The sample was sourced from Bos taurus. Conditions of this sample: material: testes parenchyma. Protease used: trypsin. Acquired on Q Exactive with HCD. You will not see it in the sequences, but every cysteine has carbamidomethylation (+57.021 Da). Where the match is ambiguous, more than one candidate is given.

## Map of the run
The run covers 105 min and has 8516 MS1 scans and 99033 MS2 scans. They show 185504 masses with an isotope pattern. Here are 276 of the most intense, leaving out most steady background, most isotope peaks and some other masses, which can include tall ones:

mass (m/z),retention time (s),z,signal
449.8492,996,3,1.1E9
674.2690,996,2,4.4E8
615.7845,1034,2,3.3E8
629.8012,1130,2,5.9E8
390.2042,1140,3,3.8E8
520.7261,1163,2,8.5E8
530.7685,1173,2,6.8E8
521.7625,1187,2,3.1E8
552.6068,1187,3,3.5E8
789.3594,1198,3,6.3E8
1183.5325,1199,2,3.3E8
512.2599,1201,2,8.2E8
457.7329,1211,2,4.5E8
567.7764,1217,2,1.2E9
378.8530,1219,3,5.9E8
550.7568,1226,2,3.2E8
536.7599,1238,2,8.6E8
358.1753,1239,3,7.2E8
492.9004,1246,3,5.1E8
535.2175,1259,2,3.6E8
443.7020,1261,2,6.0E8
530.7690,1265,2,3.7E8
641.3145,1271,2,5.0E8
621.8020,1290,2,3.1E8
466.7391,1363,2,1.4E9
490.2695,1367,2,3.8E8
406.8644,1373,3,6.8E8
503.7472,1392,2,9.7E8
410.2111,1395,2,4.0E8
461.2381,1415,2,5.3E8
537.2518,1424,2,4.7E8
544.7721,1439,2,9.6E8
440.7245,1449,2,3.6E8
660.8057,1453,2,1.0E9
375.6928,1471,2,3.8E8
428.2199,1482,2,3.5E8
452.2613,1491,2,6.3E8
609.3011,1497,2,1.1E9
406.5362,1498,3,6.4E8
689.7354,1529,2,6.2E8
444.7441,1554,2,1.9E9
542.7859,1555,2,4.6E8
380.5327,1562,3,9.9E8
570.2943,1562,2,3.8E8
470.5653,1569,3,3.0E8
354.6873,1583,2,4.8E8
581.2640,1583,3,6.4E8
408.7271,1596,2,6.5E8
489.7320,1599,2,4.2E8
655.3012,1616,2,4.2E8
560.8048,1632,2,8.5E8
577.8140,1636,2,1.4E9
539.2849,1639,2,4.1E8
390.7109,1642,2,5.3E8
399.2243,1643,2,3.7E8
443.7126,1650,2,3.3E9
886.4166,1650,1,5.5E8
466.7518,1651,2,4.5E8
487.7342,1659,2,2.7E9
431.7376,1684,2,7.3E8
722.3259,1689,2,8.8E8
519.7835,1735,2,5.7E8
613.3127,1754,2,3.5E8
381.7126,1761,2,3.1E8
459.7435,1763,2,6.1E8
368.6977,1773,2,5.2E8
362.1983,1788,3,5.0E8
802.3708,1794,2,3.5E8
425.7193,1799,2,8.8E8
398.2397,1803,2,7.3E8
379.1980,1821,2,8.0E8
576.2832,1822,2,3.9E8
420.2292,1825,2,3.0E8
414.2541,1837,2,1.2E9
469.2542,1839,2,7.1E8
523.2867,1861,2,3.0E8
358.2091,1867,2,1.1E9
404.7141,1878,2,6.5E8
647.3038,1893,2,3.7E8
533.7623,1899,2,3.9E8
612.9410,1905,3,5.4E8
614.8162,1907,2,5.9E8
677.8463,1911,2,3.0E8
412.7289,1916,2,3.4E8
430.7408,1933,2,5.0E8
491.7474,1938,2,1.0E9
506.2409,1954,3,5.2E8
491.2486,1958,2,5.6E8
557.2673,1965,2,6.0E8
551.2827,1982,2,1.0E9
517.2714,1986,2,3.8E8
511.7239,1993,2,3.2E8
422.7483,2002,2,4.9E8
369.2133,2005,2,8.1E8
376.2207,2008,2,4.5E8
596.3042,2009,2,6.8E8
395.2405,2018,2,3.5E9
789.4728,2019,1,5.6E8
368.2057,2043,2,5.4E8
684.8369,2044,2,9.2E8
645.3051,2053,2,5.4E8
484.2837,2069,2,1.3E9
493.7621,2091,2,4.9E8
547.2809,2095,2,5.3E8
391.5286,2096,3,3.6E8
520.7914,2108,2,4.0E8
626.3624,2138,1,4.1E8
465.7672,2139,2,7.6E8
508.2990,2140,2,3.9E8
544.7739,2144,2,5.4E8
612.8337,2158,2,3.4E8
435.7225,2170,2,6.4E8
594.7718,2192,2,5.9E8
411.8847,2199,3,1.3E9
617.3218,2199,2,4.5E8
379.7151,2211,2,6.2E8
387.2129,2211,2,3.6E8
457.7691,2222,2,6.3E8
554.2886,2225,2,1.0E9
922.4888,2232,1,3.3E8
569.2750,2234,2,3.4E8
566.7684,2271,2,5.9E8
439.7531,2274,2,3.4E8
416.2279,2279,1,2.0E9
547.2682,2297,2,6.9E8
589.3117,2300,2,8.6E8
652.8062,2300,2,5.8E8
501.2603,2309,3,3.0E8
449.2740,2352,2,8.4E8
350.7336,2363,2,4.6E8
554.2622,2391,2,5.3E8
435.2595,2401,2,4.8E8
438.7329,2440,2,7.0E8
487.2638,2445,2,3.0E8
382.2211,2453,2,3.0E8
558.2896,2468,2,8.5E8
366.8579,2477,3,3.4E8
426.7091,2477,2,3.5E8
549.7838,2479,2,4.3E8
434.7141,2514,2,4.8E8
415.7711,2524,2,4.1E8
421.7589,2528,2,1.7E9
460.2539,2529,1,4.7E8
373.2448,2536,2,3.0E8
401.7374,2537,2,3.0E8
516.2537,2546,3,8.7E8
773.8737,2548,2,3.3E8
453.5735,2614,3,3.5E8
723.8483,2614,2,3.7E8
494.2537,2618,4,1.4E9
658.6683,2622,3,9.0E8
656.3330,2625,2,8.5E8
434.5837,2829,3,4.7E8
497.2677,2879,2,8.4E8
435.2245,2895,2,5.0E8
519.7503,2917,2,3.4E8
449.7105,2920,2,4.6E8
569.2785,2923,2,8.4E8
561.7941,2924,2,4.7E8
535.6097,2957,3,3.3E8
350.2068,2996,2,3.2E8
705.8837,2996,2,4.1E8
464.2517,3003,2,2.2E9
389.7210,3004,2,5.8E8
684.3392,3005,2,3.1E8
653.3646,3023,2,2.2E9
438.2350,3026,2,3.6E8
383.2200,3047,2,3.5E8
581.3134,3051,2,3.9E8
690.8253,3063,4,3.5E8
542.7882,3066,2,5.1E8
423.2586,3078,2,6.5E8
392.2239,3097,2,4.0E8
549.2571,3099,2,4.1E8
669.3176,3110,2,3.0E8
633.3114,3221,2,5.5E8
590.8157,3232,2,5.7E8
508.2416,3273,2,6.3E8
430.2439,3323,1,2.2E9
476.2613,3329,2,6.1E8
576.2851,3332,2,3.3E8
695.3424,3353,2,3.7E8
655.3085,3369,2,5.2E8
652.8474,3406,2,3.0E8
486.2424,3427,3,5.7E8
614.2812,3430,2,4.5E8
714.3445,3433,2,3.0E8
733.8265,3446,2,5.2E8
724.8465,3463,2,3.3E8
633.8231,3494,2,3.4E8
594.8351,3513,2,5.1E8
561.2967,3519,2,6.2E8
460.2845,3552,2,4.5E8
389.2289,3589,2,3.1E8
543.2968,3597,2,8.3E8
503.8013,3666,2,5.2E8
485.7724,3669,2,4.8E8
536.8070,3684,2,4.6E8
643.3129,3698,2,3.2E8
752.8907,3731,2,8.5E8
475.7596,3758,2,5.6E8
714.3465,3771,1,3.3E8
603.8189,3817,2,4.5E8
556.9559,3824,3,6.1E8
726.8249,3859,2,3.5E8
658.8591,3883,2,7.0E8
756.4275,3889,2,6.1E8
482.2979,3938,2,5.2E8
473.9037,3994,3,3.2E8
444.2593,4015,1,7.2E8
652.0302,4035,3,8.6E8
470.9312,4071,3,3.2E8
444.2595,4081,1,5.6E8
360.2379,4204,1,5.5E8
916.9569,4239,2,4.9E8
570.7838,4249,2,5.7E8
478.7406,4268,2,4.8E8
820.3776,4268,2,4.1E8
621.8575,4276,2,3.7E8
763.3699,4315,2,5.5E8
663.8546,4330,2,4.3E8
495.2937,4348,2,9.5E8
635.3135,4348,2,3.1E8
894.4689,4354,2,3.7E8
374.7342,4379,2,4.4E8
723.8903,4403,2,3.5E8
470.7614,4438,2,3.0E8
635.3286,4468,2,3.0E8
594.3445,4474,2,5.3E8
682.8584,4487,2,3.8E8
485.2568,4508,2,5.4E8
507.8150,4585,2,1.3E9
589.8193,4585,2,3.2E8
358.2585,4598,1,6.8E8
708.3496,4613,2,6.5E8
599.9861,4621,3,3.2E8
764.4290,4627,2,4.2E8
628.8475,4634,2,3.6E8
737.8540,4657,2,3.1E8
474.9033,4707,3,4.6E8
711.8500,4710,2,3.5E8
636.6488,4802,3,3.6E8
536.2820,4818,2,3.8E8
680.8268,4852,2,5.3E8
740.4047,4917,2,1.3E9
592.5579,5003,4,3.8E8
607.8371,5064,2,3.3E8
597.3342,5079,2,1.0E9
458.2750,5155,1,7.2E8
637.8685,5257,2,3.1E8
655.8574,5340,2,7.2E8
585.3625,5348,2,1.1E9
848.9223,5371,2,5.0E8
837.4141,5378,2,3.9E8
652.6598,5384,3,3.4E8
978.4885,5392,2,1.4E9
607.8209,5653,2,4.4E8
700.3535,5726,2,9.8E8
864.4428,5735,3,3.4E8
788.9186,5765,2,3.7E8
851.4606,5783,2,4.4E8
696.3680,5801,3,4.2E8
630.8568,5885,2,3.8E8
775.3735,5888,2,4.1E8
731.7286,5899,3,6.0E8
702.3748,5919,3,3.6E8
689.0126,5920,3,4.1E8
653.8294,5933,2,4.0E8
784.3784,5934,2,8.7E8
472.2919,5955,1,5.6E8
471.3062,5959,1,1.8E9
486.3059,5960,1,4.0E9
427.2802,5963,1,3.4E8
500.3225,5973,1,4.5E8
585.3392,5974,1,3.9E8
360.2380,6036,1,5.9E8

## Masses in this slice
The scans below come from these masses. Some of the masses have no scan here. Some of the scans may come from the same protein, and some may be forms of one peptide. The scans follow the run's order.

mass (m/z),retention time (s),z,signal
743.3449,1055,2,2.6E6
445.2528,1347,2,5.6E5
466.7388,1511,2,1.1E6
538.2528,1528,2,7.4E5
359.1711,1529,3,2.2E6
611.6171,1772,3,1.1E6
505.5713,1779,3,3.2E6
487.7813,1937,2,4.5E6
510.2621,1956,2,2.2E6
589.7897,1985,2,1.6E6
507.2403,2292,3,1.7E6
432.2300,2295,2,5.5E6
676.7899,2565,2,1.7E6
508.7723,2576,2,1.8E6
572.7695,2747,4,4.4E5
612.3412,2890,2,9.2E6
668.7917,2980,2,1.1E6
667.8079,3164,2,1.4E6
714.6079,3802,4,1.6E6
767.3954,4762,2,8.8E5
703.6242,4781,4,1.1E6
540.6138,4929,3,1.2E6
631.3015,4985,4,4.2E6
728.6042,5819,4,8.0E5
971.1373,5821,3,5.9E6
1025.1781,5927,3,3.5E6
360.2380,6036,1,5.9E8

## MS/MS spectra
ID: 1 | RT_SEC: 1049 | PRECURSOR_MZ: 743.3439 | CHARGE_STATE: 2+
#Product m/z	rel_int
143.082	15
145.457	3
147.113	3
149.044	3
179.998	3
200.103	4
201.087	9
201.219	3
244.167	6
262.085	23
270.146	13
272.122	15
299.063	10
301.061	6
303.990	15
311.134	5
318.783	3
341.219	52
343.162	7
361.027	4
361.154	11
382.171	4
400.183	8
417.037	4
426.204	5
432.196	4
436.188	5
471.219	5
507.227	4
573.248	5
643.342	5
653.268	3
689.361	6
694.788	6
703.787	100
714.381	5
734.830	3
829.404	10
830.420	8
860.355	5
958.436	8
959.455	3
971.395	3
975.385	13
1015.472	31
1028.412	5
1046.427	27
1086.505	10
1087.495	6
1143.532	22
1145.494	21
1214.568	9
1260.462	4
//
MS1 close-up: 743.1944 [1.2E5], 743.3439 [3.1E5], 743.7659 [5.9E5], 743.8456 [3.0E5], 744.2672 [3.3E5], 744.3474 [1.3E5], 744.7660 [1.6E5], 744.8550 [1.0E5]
Peptide call: AAEAGAGEDASSQPPK (secure, 99%)
Protein: Synaptic vesicle membrane protein VAT-1 homolog (VAT1, F1MUP9)
Ion assignments:
y1 147.113
y2 244.167
y3 341.219
y6 643.342
y7 714.381
y8 829.404
y10 1015.472
y11 1086.505
y12 1143.532
y13 1214.568
b2 143.082
b3 272.122
b4 343.162
b5 400.183
b6 471.219
b5-H2O 382.171
precursor-NH3 2+ 734.830
internal AGA 200.103

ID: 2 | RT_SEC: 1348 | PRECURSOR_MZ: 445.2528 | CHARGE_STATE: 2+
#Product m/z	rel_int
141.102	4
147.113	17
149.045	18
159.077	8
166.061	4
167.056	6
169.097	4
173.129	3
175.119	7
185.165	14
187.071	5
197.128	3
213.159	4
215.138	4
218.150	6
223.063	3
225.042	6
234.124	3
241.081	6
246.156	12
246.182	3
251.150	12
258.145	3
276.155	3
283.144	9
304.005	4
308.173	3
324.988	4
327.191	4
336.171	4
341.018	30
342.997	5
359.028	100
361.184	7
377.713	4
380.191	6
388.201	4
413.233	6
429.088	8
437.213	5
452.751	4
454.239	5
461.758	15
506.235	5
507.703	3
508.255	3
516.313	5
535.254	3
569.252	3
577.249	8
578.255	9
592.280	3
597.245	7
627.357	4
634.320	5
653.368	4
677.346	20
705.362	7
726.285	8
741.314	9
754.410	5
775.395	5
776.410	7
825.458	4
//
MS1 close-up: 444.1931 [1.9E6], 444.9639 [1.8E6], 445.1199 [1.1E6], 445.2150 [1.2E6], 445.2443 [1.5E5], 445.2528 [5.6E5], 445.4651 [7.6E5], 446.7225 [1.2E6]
Peptide call: LVTDQSVK (favoured, 70%)
Protein: F-box/LRR-repeat protein 17 (FBXL17, A0A3Q1LUD8), if the peptide is right
Ion assignments:
y1 147.113
y2 246.182
y6 677.346
y7 776.410
b2 213.159
a2 185.165
Probably co-isolated: IHEGCEEPATHNALAK (4+), giving y2 218.150, b2 251.150, b3 380.191, b4 437.213, y5 516.313, b5 597.245, y6 653.368, b6 726.285, y8 825.458

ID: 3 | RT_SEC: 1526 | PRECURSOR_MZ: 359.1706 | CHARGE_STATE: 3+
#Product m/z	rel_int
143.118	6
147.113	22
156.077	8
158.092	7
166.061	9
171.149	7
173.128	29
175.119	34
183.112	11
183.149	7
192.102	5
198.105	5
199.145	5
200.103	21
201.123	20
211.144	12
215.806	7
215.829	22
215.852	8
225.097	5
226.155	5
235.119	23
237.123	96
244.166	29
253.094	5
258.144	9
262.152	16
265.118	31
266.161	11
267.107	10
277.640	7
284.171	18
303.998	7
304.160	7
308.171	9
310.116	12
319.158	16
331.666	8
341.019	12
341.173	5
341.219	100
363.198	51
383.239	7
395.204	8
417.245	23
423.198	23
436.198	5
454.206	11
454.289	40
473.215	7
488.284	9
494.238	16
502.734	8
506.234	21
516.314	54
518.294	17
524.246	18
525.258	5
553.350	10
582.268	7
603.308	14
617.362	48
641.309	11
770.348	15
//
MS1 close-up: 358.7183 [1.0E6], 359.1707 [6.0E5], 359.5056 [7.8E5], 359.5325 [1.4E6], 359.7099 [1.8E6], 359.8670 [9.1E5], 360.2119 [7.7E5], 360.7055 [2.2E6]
Peptide call: APHEFMTSR (secure, 99%)
Protein: ADP-dependent glucokinase (ADPGK, A2VE47)
Ion assignments:
y1 175.119
y2 262.152
y3 363.198
y4 494.238
y5 641.309
y6 770.348
y7 2+ 454.206
y8 2+ 502.734
b5 582.268
y1-NH3 158.092
Probably co-isolated: HDGITVAVHK (3+), giving y1 147.113, b2 253.094, y2 284.171, b3 310.116, y3 383.239, b4 423.198, b5 524.246

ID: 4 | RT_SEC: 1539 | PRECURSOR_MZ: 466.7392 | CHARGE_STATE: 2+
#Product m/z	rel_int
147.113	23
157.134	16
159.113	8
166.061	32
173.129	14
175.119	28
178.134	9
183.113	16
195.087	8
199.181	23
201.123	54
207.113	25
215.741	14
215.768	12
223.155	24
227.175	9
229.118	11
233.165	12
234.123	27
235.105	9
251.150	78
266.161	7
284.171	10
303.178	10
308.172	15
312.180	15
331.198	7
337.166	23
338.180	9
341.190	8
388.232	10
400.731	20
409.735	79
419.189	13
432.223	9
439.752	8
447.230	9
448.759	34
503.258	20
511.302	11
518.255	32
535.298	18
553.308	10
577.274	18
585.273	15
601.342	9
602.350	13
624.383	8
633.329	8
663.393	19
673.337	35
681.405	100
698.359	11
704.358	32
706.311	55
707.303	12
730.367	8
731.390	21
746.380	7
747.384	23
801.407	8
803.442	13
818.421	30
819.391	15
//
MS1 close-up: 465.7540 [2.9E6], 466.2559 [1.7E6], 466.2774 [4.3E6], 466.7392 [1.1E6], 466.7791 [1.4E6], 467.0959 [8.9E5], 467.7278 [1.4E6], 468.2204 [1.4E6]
Peptide call: EVSVVEDR (probable, 90%)
Protein: EMILIN-2 (EMILIN2, A0A3Q1LL18)
Ion assignments:
y1 175.119
y3 419.189
y4 518.255
y6 704.358
b2 229.118
a2 201.123
Probably co-isolated: LHGLGLGHK (2+), giving y1 147.113, b2 251.150, y2 284.171, b3 308.172, y5 511.302, y6 624.383, y7 681.405

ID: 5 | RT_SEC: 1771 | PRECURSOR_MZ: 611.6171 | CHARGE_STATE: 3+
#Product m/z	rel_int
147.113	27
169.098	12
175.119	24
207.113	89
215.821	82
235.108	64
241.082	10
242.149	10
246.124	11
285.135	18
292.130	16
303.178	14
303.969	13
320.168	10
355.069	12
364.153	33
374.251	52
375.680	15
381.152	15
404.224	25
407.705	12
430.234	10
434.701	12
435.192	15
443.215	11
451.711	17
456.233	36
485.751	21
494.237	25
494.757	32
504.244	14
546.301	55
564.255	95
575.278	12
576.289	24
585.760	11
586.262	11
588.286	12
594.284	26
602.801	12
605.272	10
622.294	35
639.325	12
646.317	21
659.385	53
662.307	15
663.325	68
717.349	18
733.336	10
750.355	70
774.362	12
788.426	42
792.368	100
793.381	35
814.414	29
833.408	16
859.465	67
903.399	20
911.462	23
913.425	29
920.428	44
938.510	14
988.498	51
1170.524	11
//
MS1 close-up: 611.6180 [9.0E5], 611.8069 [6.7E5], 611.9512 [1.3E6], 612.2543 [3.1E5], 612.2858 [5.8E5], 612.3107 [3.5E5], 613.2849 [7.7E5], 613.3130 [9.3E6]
Peptide call: NEHLQQYQEVCTQR (secure, 99%)
Protein: peptidylprolyl isomerase (FKBP15, A0AAA9TG77)
Ion assignments:
y1 175.119
y2 303.178
y3 404.224
y4 564.255
y5 663.325
y6 792.368
y7 920.428
b3 381.152
b4 494.237
b5 622.294
b6 750.355
b6 2+ 375.680
b7 913.425
b9 1170.524
b9 2+ 585.760
y6-H2O 774.362
y7-NH3 903.399
y7-H2O 2+ 451.711
b5-NH3 605.272
b9 2+ isotope 586.262

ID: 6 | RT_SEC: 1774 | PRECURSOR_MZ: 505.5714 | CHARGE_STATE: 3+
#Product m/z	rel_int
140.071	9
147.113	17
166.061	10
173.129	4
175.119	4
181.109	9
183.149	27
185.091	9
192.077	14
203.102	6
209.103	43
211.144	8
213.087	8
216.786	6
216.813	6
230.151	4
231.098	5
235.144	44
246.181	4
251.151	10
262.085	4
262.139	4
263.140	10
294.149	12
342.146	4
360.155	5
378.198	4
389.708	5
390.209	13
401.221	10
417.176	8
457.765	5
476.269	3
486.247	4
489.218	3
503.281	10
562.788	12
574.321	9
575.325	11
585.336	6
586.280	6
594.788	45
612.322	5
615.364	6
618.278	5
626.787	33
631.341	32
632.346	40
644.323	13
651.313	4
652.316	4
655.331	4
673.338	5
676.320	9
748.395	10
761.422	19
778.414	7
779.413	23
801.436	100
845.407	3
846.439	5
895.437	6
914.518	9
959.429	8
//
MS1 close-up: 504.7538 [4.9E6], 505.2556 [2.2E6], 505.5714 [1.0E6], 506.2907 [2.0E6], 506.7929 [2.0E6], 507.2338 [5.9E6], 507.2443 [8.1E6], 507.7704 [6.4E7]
Peptide call: YVNLREPSM(ox)DM(ox)K (probable, 90%)
Protein: NADH dehydrogenase [ubiquinone] iron-sulfur protein 8, mitochondrial (NDUFS8, P42028)
Ion assignments:
y1 147.113
y2 294.149
y10 2+ 626.787
y11 2+ 676.320
b2 263.140
y2-CH4SO 230.151
y10-CH4SO 2+ 594.788
y10-NH3 2+ 618.278
y11-CH4SO 2+ 644.323
b3-NH3 360.155
a2 235.144
Probably co-isolated: ETFGAEQVK (2+), giving b2 231.098, y2 246.181, y4 503.281, y5 574.321, y6 631.341, y7 778.414

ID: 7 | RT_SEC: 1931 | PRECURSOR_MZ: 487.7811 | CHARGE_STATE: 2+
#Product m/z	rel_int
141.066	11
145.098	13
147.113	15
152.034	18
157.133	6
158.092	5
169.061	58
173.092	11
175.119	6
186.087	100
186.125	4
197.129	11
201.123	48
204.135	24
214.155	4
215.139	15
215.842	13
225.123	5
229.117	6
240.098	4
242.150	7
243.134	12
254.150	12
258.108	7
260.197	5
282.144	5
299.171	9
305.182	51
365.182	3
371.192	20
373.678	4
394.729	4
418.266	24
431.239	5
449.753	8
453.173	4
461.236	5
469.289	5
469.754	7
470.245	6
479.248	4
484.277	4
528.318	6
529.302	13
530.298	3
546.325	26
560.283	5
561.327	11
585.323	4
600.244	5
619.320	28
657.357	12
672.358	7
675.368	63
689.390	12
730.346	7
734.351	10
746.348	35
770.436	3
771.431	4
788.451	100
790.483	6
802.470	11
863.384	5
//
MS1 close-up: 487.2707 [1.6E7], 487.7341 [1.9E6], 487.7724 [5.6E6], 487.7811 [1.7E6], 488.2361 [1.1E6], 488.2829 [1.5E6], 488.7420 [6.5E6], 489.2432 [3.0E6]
Peptide call: TAIQATEIK (probable, 90%)
Protein: Utrophin (UTRN, F1MRT9)
Ion assignments:
y1 147.113
y2 260.197
y5 561.327
y6 689.390
y7 802.470
b2 173.092
y6-NH3 672.358
a2 145.098

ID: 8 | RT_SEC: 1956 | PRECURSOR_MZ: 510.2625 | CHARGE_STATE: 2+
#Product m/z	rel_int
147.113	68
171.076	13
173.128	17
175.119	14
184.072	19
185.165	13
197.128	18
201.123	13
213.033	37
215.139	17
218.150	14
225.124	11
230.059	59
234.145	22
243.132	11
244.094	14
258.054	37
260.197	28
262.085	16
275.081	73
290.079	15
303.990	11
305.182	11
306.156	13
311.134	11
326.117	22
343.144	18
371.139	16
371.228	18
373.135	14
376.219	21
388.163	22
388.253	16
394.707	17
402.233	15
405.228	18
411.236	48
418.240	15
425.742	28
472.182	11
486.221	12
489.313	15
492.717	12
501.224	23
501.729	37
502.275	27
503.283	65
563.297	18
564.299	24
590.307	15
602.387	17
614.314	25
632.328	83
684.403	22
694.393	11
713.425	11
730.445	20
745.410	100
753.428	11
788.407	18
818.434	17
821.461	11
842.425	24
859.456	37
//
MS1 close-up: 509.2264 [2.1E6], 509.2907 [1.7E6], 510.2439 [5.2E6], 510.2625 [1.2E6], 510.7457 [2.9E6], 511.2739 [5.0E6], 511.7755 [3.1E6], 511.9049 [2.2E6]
Peptide call: CEQLLASAK (probable, 90%)
Protein: peptidylprolyl isomerase (FKBP15, A0AAA9TG77)
Ion assignments:
y1 147.113
y2 218.150
y3 305.182
y4 376.219
y6 602.387
y7 730.445
b2 290.079
y2-NH3 201.123
y7-NH3 713.425
a2 262.085

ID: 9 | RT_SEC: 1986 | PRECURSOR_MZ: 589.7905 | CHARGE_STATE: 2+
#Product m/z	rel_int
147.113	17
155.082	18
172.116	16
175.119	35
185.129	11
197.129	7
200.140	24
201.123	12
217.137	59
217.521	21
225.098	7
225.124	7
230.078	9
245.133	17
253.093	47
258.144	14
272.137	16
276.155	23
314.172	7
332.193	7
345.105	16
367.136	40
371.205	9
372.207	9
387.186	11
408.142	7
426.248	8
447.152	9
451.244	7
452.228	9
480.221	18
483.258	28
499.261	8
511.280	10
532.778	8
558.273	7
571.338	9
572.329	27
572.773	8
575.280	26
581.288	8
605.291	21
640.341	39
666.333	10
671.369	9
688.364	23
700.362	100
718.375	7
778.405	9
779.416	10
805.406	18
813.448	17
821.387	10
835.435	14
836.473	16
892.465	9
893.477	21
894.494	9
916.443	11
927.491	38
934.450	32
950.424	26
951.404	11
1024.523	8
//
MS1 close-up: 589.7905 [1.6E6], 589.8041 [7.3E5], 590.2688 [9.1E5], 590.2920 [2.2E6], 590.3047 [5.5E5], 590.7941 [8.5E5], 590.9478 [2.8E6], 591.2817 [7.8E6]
Peptide call: MIESITDNQK (secure, 99%)
Protein: Ubiquitin carboxyl-terminal hydrolase 16 (USP16, Q08DA3)
Ion assignments:
y1 147.113
y5 605.291
y6 718.375
y7 805.406
y8 934.450
b2 245.133
y2-NH3 258.144
y3-H2O 371.205
y6-H2O 700.362
y8-H2O 916.443
a2 217.137
Probably co-isolated: DNDFLNEGQK (2+), giving b2 230.078, y3 332.193, b3 345.105, y5 575.280, y6 688.364, y7 835.435

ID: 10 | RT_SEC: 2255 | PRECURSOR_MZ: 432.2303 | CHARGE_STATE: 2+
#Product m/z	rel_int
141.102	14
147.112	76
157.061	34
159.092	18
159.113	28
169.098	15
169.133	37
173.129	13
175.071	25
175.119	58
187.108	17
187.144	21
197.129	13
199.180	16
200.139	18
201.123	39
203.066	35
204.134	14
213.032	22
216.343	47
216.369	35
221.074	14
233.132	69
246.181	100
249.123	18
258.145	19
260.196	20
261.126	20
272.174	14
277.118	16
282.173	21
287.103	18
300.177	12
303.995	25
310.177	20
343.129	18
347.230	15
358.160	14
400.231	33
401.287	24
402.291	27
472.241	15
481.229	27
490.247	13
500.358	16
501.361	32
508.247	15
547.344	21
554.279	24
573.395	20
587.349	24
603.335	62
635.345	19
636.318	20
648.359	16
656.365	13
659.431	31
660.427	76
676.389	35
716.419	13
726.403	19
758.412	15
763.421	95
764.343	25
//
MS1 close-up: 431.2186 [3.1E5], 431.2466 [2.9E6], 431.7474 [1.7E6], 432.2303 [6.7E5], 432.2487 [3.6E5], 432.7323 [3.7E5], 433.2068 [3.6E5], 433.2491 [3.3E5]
Peptide call: M(ox)LLEDVK (favoured, 70%) / M(ox)ILDEVK (outside chance, 10%)
Protein: Cholesterol side-chain cleavage enzyme, mitochondrial (CYP11A1, P00189), if the peptide is right
Ion assignments (top candidate):
y1 147.112
y2 246.181
y4 490.247
y5 603.335
y6 716.419
b2 261.126
y4-H2O 472.241
b2-CH4SO 197.129
b5-CH4SO 554.279
a2 233.132
precursor-CH4SO 2+ 400.231
internal LED 358.160

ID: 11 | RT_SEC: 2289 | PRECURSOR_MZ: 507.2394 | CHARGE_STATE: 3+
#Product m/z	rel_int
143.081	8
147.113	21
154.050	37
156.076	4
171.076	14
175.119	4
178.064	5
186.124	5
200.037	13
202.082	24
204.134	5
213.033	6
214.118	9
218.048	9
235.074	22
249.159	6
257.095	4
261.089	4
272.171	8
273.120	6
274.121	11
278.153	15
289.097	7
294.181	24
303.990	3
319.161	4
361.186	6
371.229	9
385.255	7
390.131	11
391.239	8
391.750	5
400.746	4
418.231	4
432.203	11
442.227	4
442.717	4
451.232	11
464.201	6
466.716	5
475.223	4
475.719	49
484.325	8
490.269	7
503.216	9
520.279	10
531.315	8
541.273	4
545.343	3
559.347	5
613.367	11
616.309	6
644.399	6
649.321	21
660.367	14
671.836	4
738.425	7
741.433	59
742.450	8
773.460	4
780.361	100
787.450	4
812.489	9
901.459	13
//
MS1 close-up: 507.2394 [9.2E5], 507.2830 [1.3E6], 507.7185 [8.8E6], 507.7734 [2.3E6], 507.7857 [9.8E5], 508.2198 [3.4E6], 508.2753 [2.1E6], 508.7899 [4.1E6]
Peptide call: CQAEEEIDEIRK (probable, 90%)
Protein: peptidylprolyl isomerase (FKBP15, A0AAA9TG77)
Ion assignments:
y1 147.113
y4 545.343
y5 660.367
y6 773.460
y10 2+ 616.309
b2 289.097
y11-NH3 2+ 671.836
Probably co-isolated: SNAPILVDGK (2+), giving b2 202.082, y2 204.134, b3 273.120, y3 319.161, y4 418.231, y5 531.315, y6 644.399, y8 812.489

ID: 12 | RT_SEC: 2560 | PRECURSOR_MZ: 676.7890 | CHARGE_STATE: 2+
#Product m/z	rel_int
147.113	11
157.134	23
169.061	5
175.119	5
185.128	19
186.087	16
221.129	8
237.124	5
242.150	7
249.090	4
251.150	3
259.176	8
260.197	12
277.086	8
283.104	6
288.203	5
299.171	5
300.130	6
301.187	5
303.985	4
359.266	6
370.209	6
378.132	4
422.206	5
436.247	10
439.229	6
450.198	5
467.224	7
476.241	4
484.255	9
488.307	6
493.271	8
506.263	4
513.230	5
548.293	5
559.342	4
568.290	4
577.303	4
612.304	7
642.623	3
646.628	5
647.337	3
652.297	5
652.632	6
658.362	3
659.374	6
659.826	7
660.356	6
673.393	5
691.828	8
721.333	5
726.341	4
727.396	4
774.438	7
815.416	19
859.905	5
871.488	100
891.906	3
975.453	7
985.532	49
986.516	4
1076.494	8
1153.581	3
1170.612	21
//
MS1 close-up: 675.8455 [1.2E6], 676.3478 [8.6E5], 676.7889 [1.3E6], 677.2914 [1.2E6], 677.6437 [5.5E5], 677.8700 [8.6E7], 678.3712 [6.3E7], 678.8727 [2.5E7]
Peptide call: M(ox)ETCPLDDDLK (probable, 90%)
Protein: Utrophin (UTRN, F1MRT9)
Ion assignments:
y1 147.113
y2 260.197
y7 815.416
y8 975.453
y9 1076.494
b2 277.086
b3 378.132
a2 249.090

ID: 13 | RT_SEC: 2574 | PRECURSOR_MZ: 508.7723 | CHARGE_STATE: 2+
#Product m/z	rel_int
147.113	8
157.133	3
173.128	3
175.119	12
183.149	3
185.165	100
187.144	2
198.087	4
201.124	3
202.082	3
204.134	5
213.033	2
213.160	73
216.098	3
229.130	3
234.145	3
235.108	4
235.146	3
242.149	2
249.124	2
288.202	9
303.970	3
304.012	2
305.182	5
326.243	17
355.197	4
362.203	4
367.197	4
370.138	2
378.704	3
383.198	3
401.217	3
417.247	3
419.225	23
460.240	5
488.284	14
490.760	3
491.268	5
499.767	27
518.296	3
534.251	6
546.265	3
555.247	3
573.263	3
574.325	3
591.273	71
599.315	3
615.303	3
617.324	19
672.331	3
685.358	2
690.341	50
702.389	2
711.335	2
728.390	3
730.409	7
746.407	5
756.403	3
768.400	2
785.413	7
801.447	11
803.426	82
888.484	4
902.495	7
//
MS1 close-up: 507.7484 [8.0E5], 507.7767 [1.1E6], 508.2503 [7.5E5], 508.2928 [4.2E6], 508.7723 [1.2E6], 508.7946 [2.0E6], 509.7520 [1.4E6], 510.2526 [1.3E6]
Peptide call: QSALEAELR (uncertain, 50%) / QSALEAEIR (uncertain, 50%)
Protein: Utrophin (UTRN, F1MRT9)
Ion assignments (top candidate):
y1 175.119
y2 288.202
y3 417.247
y4 488.284
y5 617.324
y6 730.409
y7 801.447
y8 888.484
b2 216.098
y5-H2O 599.315
b2-H2O 198.087
b4-NH3 383.198
b7-H2O 711.335
precursor-H2O 2+ 499.767

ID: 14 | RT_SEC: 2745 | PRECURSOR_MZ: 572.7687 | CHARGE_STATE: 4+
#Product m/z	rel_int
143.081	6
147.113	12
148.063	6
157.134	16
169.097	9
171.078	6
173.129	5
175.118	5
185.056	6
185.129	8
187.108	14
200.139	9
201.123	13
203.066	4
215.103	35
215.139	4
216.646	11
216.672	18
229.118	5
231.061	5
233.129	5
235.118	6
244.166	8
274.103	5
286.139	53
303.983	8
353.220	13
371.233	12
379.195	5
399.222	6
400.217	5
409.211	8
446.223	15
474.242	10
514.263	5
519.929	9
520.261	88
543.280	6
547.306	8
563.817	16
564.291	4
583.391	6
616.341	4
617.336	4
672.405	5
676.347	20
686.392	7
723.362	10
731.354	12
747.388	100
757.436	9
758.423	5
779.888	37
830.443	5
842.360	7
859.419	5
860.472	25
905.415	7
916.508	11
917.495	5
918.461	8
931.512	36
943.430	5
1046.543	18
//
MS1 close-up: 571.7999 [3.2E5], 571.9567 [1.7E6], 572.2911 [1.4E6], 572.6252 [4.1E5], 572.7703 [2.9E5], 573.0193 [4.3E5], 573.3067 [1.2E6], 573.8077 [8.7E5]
Peptide call: VPYYINHQTQTTCWDHPK (outside chance, 25%)
Protein: Utrophin (UTRN, F1MRT9), if the peptide is right
Ion assignments:
y1 147.113
y2 244.166
y6 842.360
Probably co-isolated: VDAIAETDLAK (2+), giving b2 215.103, b3 286.139, b4 399.222, y5 547.306, y6 676.347, y7 747.388, y8 860.472, y9 931.512, y10 1046.543

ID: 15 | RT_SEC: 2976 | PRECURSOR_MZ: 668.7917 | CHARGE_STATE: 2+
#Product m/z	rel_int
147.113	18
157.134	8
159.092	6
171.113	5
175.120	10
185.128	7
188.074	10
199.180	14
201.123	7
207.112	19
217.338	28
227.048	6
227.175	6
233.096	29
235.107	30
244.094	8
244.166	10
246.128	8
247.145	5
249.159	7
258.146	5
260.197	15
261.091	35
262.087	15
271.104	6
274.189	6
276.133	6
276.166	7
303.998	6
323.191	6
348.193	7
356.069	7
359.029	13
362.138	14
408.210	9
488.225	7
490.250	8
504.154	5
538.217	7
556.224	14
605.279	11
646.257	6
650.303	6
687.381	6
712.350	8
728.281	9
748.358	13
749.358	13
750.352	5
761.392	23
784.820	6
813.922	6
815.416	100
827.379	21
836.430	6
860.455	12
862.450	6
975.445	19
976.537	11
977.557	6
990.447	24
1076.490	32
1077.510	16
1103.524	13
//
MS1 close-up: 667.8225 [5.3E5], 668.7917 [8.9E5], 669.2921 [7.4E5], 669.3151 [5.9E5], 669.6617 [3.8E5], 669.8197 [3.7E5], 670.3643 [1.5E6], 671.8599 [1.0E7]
Relative to scan 12, the neutral mass is about 15.99 Da lighter. Recurring here: that scan's y1, y2, y7, y8 and y9. Moved by the same mass: that scan's b2 to 261.091, b3 to 362.138.
Peptide call: METCPLDDDLK (secure, 99%)
Protein: Utrophin (UTRN, F1MRT9)
Ion assignments:
y1 147.113
y2 260.197
y4 490.250
y5 605.279
y7 815.416
y7 2+ 408.210
y8 975.445
y8 2+ 488.225
y9 1076.490
b2 261.091
b3 362.138
b4-H2O 504.154
a2 233.096
internal PLDDD 556.224

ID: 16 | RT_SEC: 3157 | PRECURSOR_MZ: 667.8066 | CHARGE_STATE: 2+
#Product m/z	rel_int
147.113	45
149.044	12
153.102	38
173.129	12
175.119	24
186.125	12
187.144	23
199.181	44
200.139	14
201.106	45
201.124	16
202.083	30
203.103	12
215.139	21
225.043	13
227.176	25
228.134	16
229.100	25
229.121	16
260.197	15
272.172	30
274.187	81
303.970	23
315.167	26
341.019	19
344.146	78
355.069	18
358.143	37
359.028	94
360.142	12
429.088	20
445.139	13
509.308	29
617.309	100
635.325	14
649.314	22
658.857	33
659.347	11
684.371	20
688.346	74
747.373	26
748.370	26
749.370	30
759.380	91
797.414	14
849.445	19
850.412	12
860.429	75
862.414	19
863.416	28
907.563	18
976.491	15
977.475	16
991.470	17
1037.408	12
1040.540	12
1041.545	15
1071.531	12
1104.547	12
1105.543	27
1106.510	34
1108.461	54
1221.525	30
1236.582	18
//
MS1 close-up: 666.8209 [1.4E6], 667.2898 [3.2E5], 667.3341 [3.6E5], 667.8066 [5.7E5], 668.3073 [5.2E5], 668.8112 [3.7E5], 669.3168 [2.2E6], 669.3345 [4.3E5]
Peptide call: IDDMTAAPMDVR (secure, 99%)
Protein: Replication protein A 32 kDa subunit (RPA2, F6RU89)
Ion assignments:
y1 175.119
y2 274.187
y5 617.309
y6 688.346
y7 759.380
y8 860.429
y9 991.470
y11 1221.525
b2 229.121
b3 344.146
a2 201.124

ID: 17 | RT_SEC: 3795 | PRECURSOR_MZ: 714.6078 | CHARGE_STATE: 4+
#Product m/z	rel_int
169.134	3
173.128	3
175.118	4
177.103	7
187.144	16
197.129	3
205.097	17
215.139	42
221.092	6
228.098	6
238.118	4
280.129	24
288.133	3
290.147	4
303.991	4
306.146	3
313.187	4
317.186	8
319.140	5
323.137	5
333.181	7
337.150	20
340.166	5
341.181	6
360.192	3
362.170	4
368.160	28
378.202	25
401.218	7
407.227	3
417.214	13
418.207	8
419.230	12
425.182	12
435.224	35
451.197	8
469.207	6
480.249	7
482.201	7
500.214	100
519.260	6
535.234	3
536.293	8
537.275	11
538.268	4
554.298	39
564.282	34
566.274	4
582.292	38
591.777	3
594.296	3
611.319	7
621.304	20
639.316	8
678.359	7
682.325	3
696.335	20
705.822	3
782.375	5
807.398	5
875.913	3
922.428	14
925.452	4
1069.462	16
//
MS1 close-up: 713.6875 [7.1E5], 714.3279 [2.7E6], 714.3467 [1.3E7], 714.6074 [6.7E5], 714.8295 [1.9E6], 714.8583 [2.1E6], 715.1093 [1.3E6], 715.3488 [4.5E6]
Peptide call: GLPVGSPPDSVVSPHHTSEDSELIAEAK (uncertain, 60%)
Protein: Utrophin (UTRN, F1MRT9), if the peptide is right
Ion assignments:
y16 2+ 875.913
y17 2+ 925.452
y22 3+ 782.375

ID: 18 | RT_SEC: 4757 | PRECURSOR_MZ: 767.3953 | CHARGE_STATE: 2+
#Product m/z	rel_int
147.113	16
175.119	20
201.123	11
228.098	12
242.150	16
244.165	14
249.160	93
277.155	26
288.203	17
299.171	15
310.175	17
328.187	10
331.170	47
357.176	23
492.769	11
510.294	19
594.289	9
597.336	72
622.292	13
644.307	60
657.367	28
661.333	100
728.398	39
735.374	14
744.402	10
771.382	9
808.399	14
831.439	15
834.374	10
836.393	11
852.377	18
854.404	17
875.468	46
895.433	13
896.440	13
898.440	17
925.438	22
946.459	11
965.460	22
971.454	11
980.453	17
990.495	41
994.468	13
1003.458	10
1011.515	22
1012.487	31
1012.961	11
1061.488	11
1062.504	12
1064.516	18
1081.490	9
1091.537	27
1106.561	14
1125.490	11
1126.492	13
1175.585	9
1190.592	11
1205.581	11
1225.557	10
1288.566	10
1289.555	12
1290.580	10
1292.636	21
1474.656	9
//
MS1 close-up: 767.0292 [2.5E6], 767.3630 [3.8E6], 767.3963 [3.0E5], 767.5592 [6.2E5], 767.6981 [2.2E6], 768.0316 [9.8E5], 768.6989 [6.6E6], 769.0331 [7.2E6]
Peptide call: LQDLVLSELDTCK (probable, 90%)
Protein: EMILIN-2 (EMILIN2, A0A3Q1LL18)
Ion assignments:
y1 147.113
y7 852.377
y8 965.460
y11 1292.636
b2 242.150
b3 357.176
Probably co-isolated: YLEQVHQLYDDSFPM(ox)EIR (3+), giving y1 175.119, b2 277.155, y2 288.203, y5 661.333, y6 808.399, y7 895.433, b7 898.440, y9 1125.490

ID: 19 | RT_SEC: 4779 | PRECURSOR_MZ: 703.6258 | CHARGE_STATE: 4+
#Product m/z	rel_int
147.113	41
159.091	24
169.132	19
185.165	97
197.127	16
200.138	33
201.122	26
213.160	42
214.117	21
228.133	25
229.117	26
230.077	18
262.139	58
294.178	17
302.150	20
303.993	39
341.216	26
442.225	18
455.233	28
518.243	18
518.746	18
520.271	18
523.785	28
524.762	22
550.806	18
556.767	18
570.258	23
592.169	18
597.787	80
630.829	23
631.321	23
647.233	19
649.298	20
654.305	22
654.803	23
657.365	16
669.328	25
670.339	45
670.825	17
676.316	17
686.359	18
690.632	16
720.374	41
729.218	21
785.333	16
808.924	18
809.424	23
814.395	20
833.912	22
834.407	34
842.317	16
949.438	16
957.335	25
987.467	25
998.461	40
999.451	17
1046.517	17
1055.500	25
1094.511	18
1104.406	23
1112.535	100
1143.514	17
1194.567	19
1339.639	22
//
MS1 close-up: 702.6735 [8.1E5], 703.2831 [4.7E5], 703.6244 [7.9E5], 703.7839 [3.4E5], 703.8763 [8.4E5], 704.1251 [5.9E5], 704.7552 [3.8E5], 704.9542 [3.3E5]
Peptide call: VLQVLHQNNVDLVNIGGTDIVDGNHK (probable, 90%)
Protein: Utrophin (UTRN, F1MRT9)
Ion assignments:
y1 147.113
y4 455.233
y5 570.258
y6 669.328
y10 1055.500
y11 1112.535
y11 2+ 556.767
y13 1339.639
y13 2+ 670.339
y16 2+ 833.912
b2 213.160
b3 341.216
b9 2+ 523.785
b11 2+ 630.829
y11-H2O 1094.511
a2 185.165
internal IGG 228.133
internal NVDL 442.225
y16 2+ isotope 834.407

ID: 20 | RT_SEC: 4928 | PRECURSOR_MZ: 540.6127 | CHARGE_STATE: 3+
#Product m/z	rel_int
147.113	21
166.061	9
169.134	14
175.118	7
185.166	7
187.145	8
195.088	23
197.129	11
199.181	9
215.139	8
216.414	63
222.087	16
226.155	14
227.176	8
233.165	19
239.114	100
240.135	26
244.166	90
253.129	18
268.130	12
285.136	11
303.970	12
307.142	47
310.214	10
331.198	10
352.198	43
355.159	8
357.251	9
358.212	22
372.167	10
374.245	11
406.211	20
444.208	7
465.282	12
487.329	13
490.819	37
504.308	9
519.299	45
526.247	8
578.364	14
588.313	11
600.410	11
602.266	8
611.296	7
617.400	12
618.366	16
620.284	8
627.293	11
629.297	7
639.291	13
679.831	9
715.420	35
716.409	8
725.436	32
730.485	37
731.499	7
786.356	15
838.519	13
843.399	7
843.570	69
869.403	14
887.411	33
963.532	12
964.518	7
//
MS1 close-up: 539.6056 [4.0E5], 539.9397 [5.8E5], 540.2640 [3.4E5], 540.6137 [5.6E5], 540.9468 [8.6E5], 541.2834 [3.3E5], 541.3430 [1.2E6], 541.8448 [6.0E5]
Peptide call: EGVSFHFTPVLVCK (secure, 99%)
Protein: ADP-dependent glucokinase (ADPGK, A2VE47)
Ion assignments:
y1 147.113
y2 307.142
y3 406.211
y4 519.299
y5 618.366
y6 715.420
y6 2+ 358.212
y8 963.532
b3-H2O 268.130
b4-H2O 355.159
b6-H2O 639.291
b7-H2O 786.356
b8-H2O 887.411
b8-H2O 2+ 444.208
internal PVL 310.214
internal SFH 372.167
Probably co-isolated: THILLFLPK (2+), giving b2 239.114, y2 244.166, b3 352.198, y3 357.251, b4 465.282, b5 578.364, y5 617.400, b6 725.436, y6 730.485, b7 838.519, y7 843.570

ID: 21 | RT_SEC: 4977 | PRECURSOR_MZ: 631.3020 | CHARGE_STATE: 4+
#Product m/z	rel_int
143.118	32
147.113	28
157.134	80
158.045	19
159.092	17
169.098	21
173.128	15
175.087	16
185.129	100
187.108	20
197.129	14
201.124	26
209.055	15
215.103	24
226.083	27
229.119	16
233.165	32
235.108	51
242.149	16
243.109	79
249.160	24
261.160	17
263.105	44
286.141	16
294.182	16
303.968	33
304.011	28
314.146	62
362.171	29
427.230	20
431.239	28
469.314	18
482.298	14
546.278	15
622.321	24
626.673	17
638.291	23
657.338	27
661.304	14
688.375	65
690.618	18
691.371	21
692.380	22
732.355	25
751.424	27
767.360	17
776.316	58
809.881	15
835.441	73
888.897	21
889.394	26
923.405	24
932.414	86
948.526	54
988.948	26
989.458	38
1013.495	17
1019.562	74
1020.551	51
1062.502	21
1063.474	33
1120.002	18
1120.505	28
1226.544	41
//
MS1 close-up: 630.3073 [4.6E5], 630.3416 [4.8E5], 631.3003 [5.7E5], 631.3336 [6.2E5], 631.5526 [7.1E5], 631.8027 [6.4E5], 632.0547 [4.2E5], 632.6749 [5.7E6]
Peptide call: LAVDFLSNEGHIYSTVDDDHFK (secure, 99%)
Protein: Replication protein A 32 kDa subunit (RPA2, F6RU89)
Ion assignments:
y1 147.113
y2 294.182
y3 431.239
y4 546.278
y5 661.304
y6 776.316
y9 1063.474
y10 1226.544
y13 2+ 767.360
y15 2+ 888.897
y16 2+ 932.414
y18 2+ 1062.502
y19 2+ 1120.002
b2 185.129
b18 2+ 988.948
y16-H2O 2+ 923.405
a2 157.134
internal AVD 286.141
internal VDF 362.171
y15 2+ isotope 889.394
b18 2+ isotope 989.458
y19 2+ isotope 1120.505

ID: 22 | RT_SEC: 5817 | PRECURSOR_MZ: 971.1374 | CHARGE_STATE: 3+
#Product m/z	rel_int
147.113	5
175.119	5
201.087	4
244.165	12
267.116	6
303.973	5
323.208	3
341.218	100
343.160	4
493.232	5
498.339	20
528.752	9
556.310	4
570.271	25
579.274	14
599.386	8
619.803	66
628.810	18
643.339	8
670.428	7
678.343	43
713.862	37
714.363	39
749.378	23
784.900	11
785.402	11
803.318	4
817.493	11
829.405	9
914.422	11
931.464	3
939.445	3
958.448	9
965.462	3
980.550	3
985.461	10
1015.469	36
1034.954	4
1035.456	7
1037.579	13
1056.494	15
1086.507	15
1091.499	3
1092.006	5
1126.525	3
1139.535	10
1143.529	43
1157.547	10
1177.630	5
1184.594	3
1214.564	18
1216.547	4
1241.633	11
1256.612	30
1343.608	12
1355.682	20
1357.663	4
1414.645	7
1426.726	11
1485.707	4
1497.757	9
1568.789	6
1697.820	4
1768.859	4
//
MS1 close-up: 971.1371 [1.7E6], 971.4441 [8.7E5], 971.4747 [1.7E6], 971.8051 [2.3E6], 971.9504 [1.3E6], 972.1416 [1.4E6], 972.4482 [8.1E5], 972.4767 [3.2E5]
Relative to scan 1, the neutral mass is about 1425.72 Da heavier. The peaks in common include that scan's y2, y3, y6, y8, y10, y11, y12 and y13. Shifted by that mass: scan 1's b2 to 1568.789 (b16 here), b3 to 1697.820 (b17 here), b4 to 1768.859 (b18 here).
Peptide call: (ac)-SAEREVAEAATVVAAAEAGAGEDASSQPPK (secure, 99%)
Protein: Synaptic vesicle membrane protein VAT-1 homolog (VAT1, F1MUP9)
Ion assignments:
y1 147.113
y2 244.165
y3 341.218
y5 556.310
y6 643.339
y8 829.405
y9 958.448
y10 1015.469
y11 1086.507
y12 1143.529
y13 1214.564
y14 1343.608
y15 1414.645
b2 201.087
b8 914.422
b9 985.461
b9 2+ 493.232
b10 1056.494
b10 2+ 528.752
b11 1157.547
b11 2+ 579.274
b12 1256.612
b12 2+ 628.810
b13 1355.682
b13 2+ 678.343
b14 1426.726
b14 2+ 713.862
b15 1497.757
b15 2+ 749.378
b16 1568.789
b16 2+ 784.900
b17 1697.820
b18 1768.859
y3-H2O 323.208
b11-H2O 1139.535
b11-H2O 2+ 570.271
b12-H2O 2+ 619.803
b24-NH3 2+ 1126.525
precursor-NH3 3+ 965.462
internal AEAA 343.160
b14 2+ isotope 714.363
b16 2+ isotope 785.402

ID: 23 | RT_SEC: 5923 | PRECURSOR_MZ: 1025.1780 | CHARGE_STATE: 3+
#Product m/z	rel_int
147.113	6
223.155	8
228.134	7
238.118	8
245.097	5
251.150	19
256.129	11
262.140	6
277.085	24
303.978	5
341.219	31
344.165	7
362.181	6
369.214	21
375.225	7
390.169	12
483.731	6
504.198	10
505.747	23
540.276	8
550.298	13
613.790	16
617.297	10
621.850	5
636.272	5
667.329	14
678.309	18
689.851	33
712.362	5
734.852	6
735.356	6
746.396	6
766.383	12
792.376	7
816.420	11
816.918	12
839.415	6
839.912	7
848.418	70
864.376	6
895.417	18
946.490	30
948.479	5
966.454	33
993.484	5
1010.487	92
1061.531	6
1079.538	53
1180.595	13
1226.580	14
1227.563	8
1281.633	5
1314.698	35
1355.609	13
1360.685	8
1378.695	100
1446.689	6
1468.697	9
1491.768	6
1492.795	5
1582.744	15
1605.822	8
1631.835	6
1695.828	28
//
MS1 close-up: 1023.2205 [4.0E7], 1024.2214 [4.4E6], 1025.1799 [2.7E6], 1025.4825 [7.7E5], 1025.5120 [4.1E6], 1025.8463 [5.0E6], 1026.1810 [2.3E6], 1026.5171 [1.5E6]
Peptide call: HLEGLSEEAIM(ox)ELNLPTGIPM(ox)VYELDK (secure, 99%)
Protein: Phosphoglycerate mutase 1 (PGAM1, Q3SZ62)
Ion assignments:
y1 147.113
y2 262.140
y3 375.225
y5 667.329
y8 1010.487
y8 2+ 505.747
y10 1180.595
y11 1281.633
y12 1378.695
y12 2+ 689.851
y13 1491.768
y13 2+ 746.396
y14 1605.822
b2 251.150
b5 550.298
b8 895.417
b9 966.454
b9 2+ 483.731
b10 1079.538
b10 2+ 540.276
b11 1226.580
b11 2+ 613.790
b12 1355.609
b12 2+ 678.309
b13 1468.697
b13 2+ 734.852
b14 1582.744
b15 1695.828
b15 2+ 848.418
y8-CH4SO 946.490
y12-CH4SO 1314.698
y12-H2O 1360.685
b3-H2O 362.181
b10-H2O 1061.531
b15-CH4SO 1631.835
b15-H2O 2+ 839.415
b15-NH3 2+ 839.912
a2 223.155
internal LN 228.134
internal PTG-H2O 238.118
internal PM(ox) 245.097
internal PTG 256.129
internal M(ox)E 277.085
internal LNL 341.219
internal PM(ox)V 344.165
internal LPTG 369.214
internal IM(ox)E 390.169
internal PM(ox)VYE 636.272
b13 2+ isotope 735.356

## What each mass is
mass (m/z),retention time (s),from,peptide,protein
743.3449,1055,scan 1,AAEAGAGEDASSQPPK,VAT1
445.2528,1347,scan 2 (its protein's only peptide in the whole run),LVTDQSVK (uncertain),"FBXL17, if the peptide is right (rests on one peptide)"
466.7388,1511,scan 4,EVSVVEDR,EMILIN2
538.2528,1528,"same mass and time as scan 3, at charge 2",APHEFMTSR,ADPGK
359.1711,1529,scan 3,APHEFMTSR,ADPGK
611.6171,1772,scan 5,NEHLQQYQEVCTQR,FKBP15
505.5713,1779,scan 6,YVNLREPSM(ox)DM(ox)K,NDUFS8
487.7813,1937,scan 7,TAIQATEIK,UTRN
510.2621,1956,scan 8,CEQLLASAK,FKBP15
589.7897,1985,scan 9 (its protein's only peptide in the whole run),MIESITDNQK,USP16 (rests on one peptide)
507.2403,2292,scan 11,CQAEEEIDEIRK,FKBP15
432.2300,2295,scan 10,M(ox)LLEDVK (uncertain),"CYP11A1, if the peptide is right"
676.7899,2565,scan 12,M(ox)ETCPLDDDLK,UTRN
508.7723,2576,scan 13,QSALEAELR (I or L uncertain),UTRN
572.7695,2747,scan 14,VPYYINHQTQTTCWDHPK (only a guess),"UTRN, if the peptide is right"
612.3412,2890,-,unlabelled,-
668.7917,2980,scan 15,METCPLDDDLK,UTRN
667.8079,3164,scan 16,IDDMTAAPMDVR,RPA2
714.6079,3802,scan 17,GLPVGSPPDSVVSPHHTSEDSELIAEAK (uncertain),"UTRN, if the peptide is right"
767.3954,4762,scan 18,LQDLVLSELDTCK,EMILIN2
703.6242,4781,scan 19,VLQVLHQNNVDLVNIGGTDIVDGNHK,UTRN
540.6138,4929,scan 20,EGVSFHFTPVLVCK,ADPGK
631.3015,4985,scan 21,LAVDFLSNEGHIYSTVDDDHFK,RPA2
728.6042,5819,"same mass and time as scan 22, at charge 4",(ac)-SAEREVAEAATVVAAAEAGAGEDASSQPPK,VAT1
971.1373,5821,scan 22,(ac)-SAEREVAEAATVVAAAEAGAGEDASSQPPK,VAT1
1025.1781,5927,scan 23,HLEGLSEEAIM(ox)ELNLPTGIPM(ox)VYELDK,PGAM1
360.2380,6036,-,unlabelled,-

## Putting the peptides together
- Scans 1 and 22: 2 peptides of Synaptic vesicle membrane protein VAT-1 homolog (VAT1, F1MUP9). These scans cover residues 2-31 of its 402 residues.
- Scans 3 and 20: 2 peptides of ADP-dependent glucokinase (ADPGK, A2VE47). These scans cover residues 429-437 and 458-471 of its 497 residues.
- Scans 4 and 18: 2 peptides of EMILIN-2 (EMILIN2, A0A3Q1LL18). These scans cover residues 677-689 and 698-705 of its 1077 residues.
- Scans 5, 8 and 11: 3 peptides of peptidylprolyl isomerase (FKBP15, A0AAA9TG77). These scans cover residues 755-766 and 809-831 of its 1193 residues.
- Scans 7, 12, 13, 15 and 19: 4 peptides of Utrophin (UTRN, F1MRT9). These scans cover residues 96-121, 446-456, 710-718 and 2437-2445 of its 3436 residues. Scans 14 and 17 may belong here too.
- Scans 16 and 21: 2 peptides of Replication protein A 32 kDa subunit (RPA2, F6RU89). These scans cover residues 187-198 and 337-358 of its 363 residues.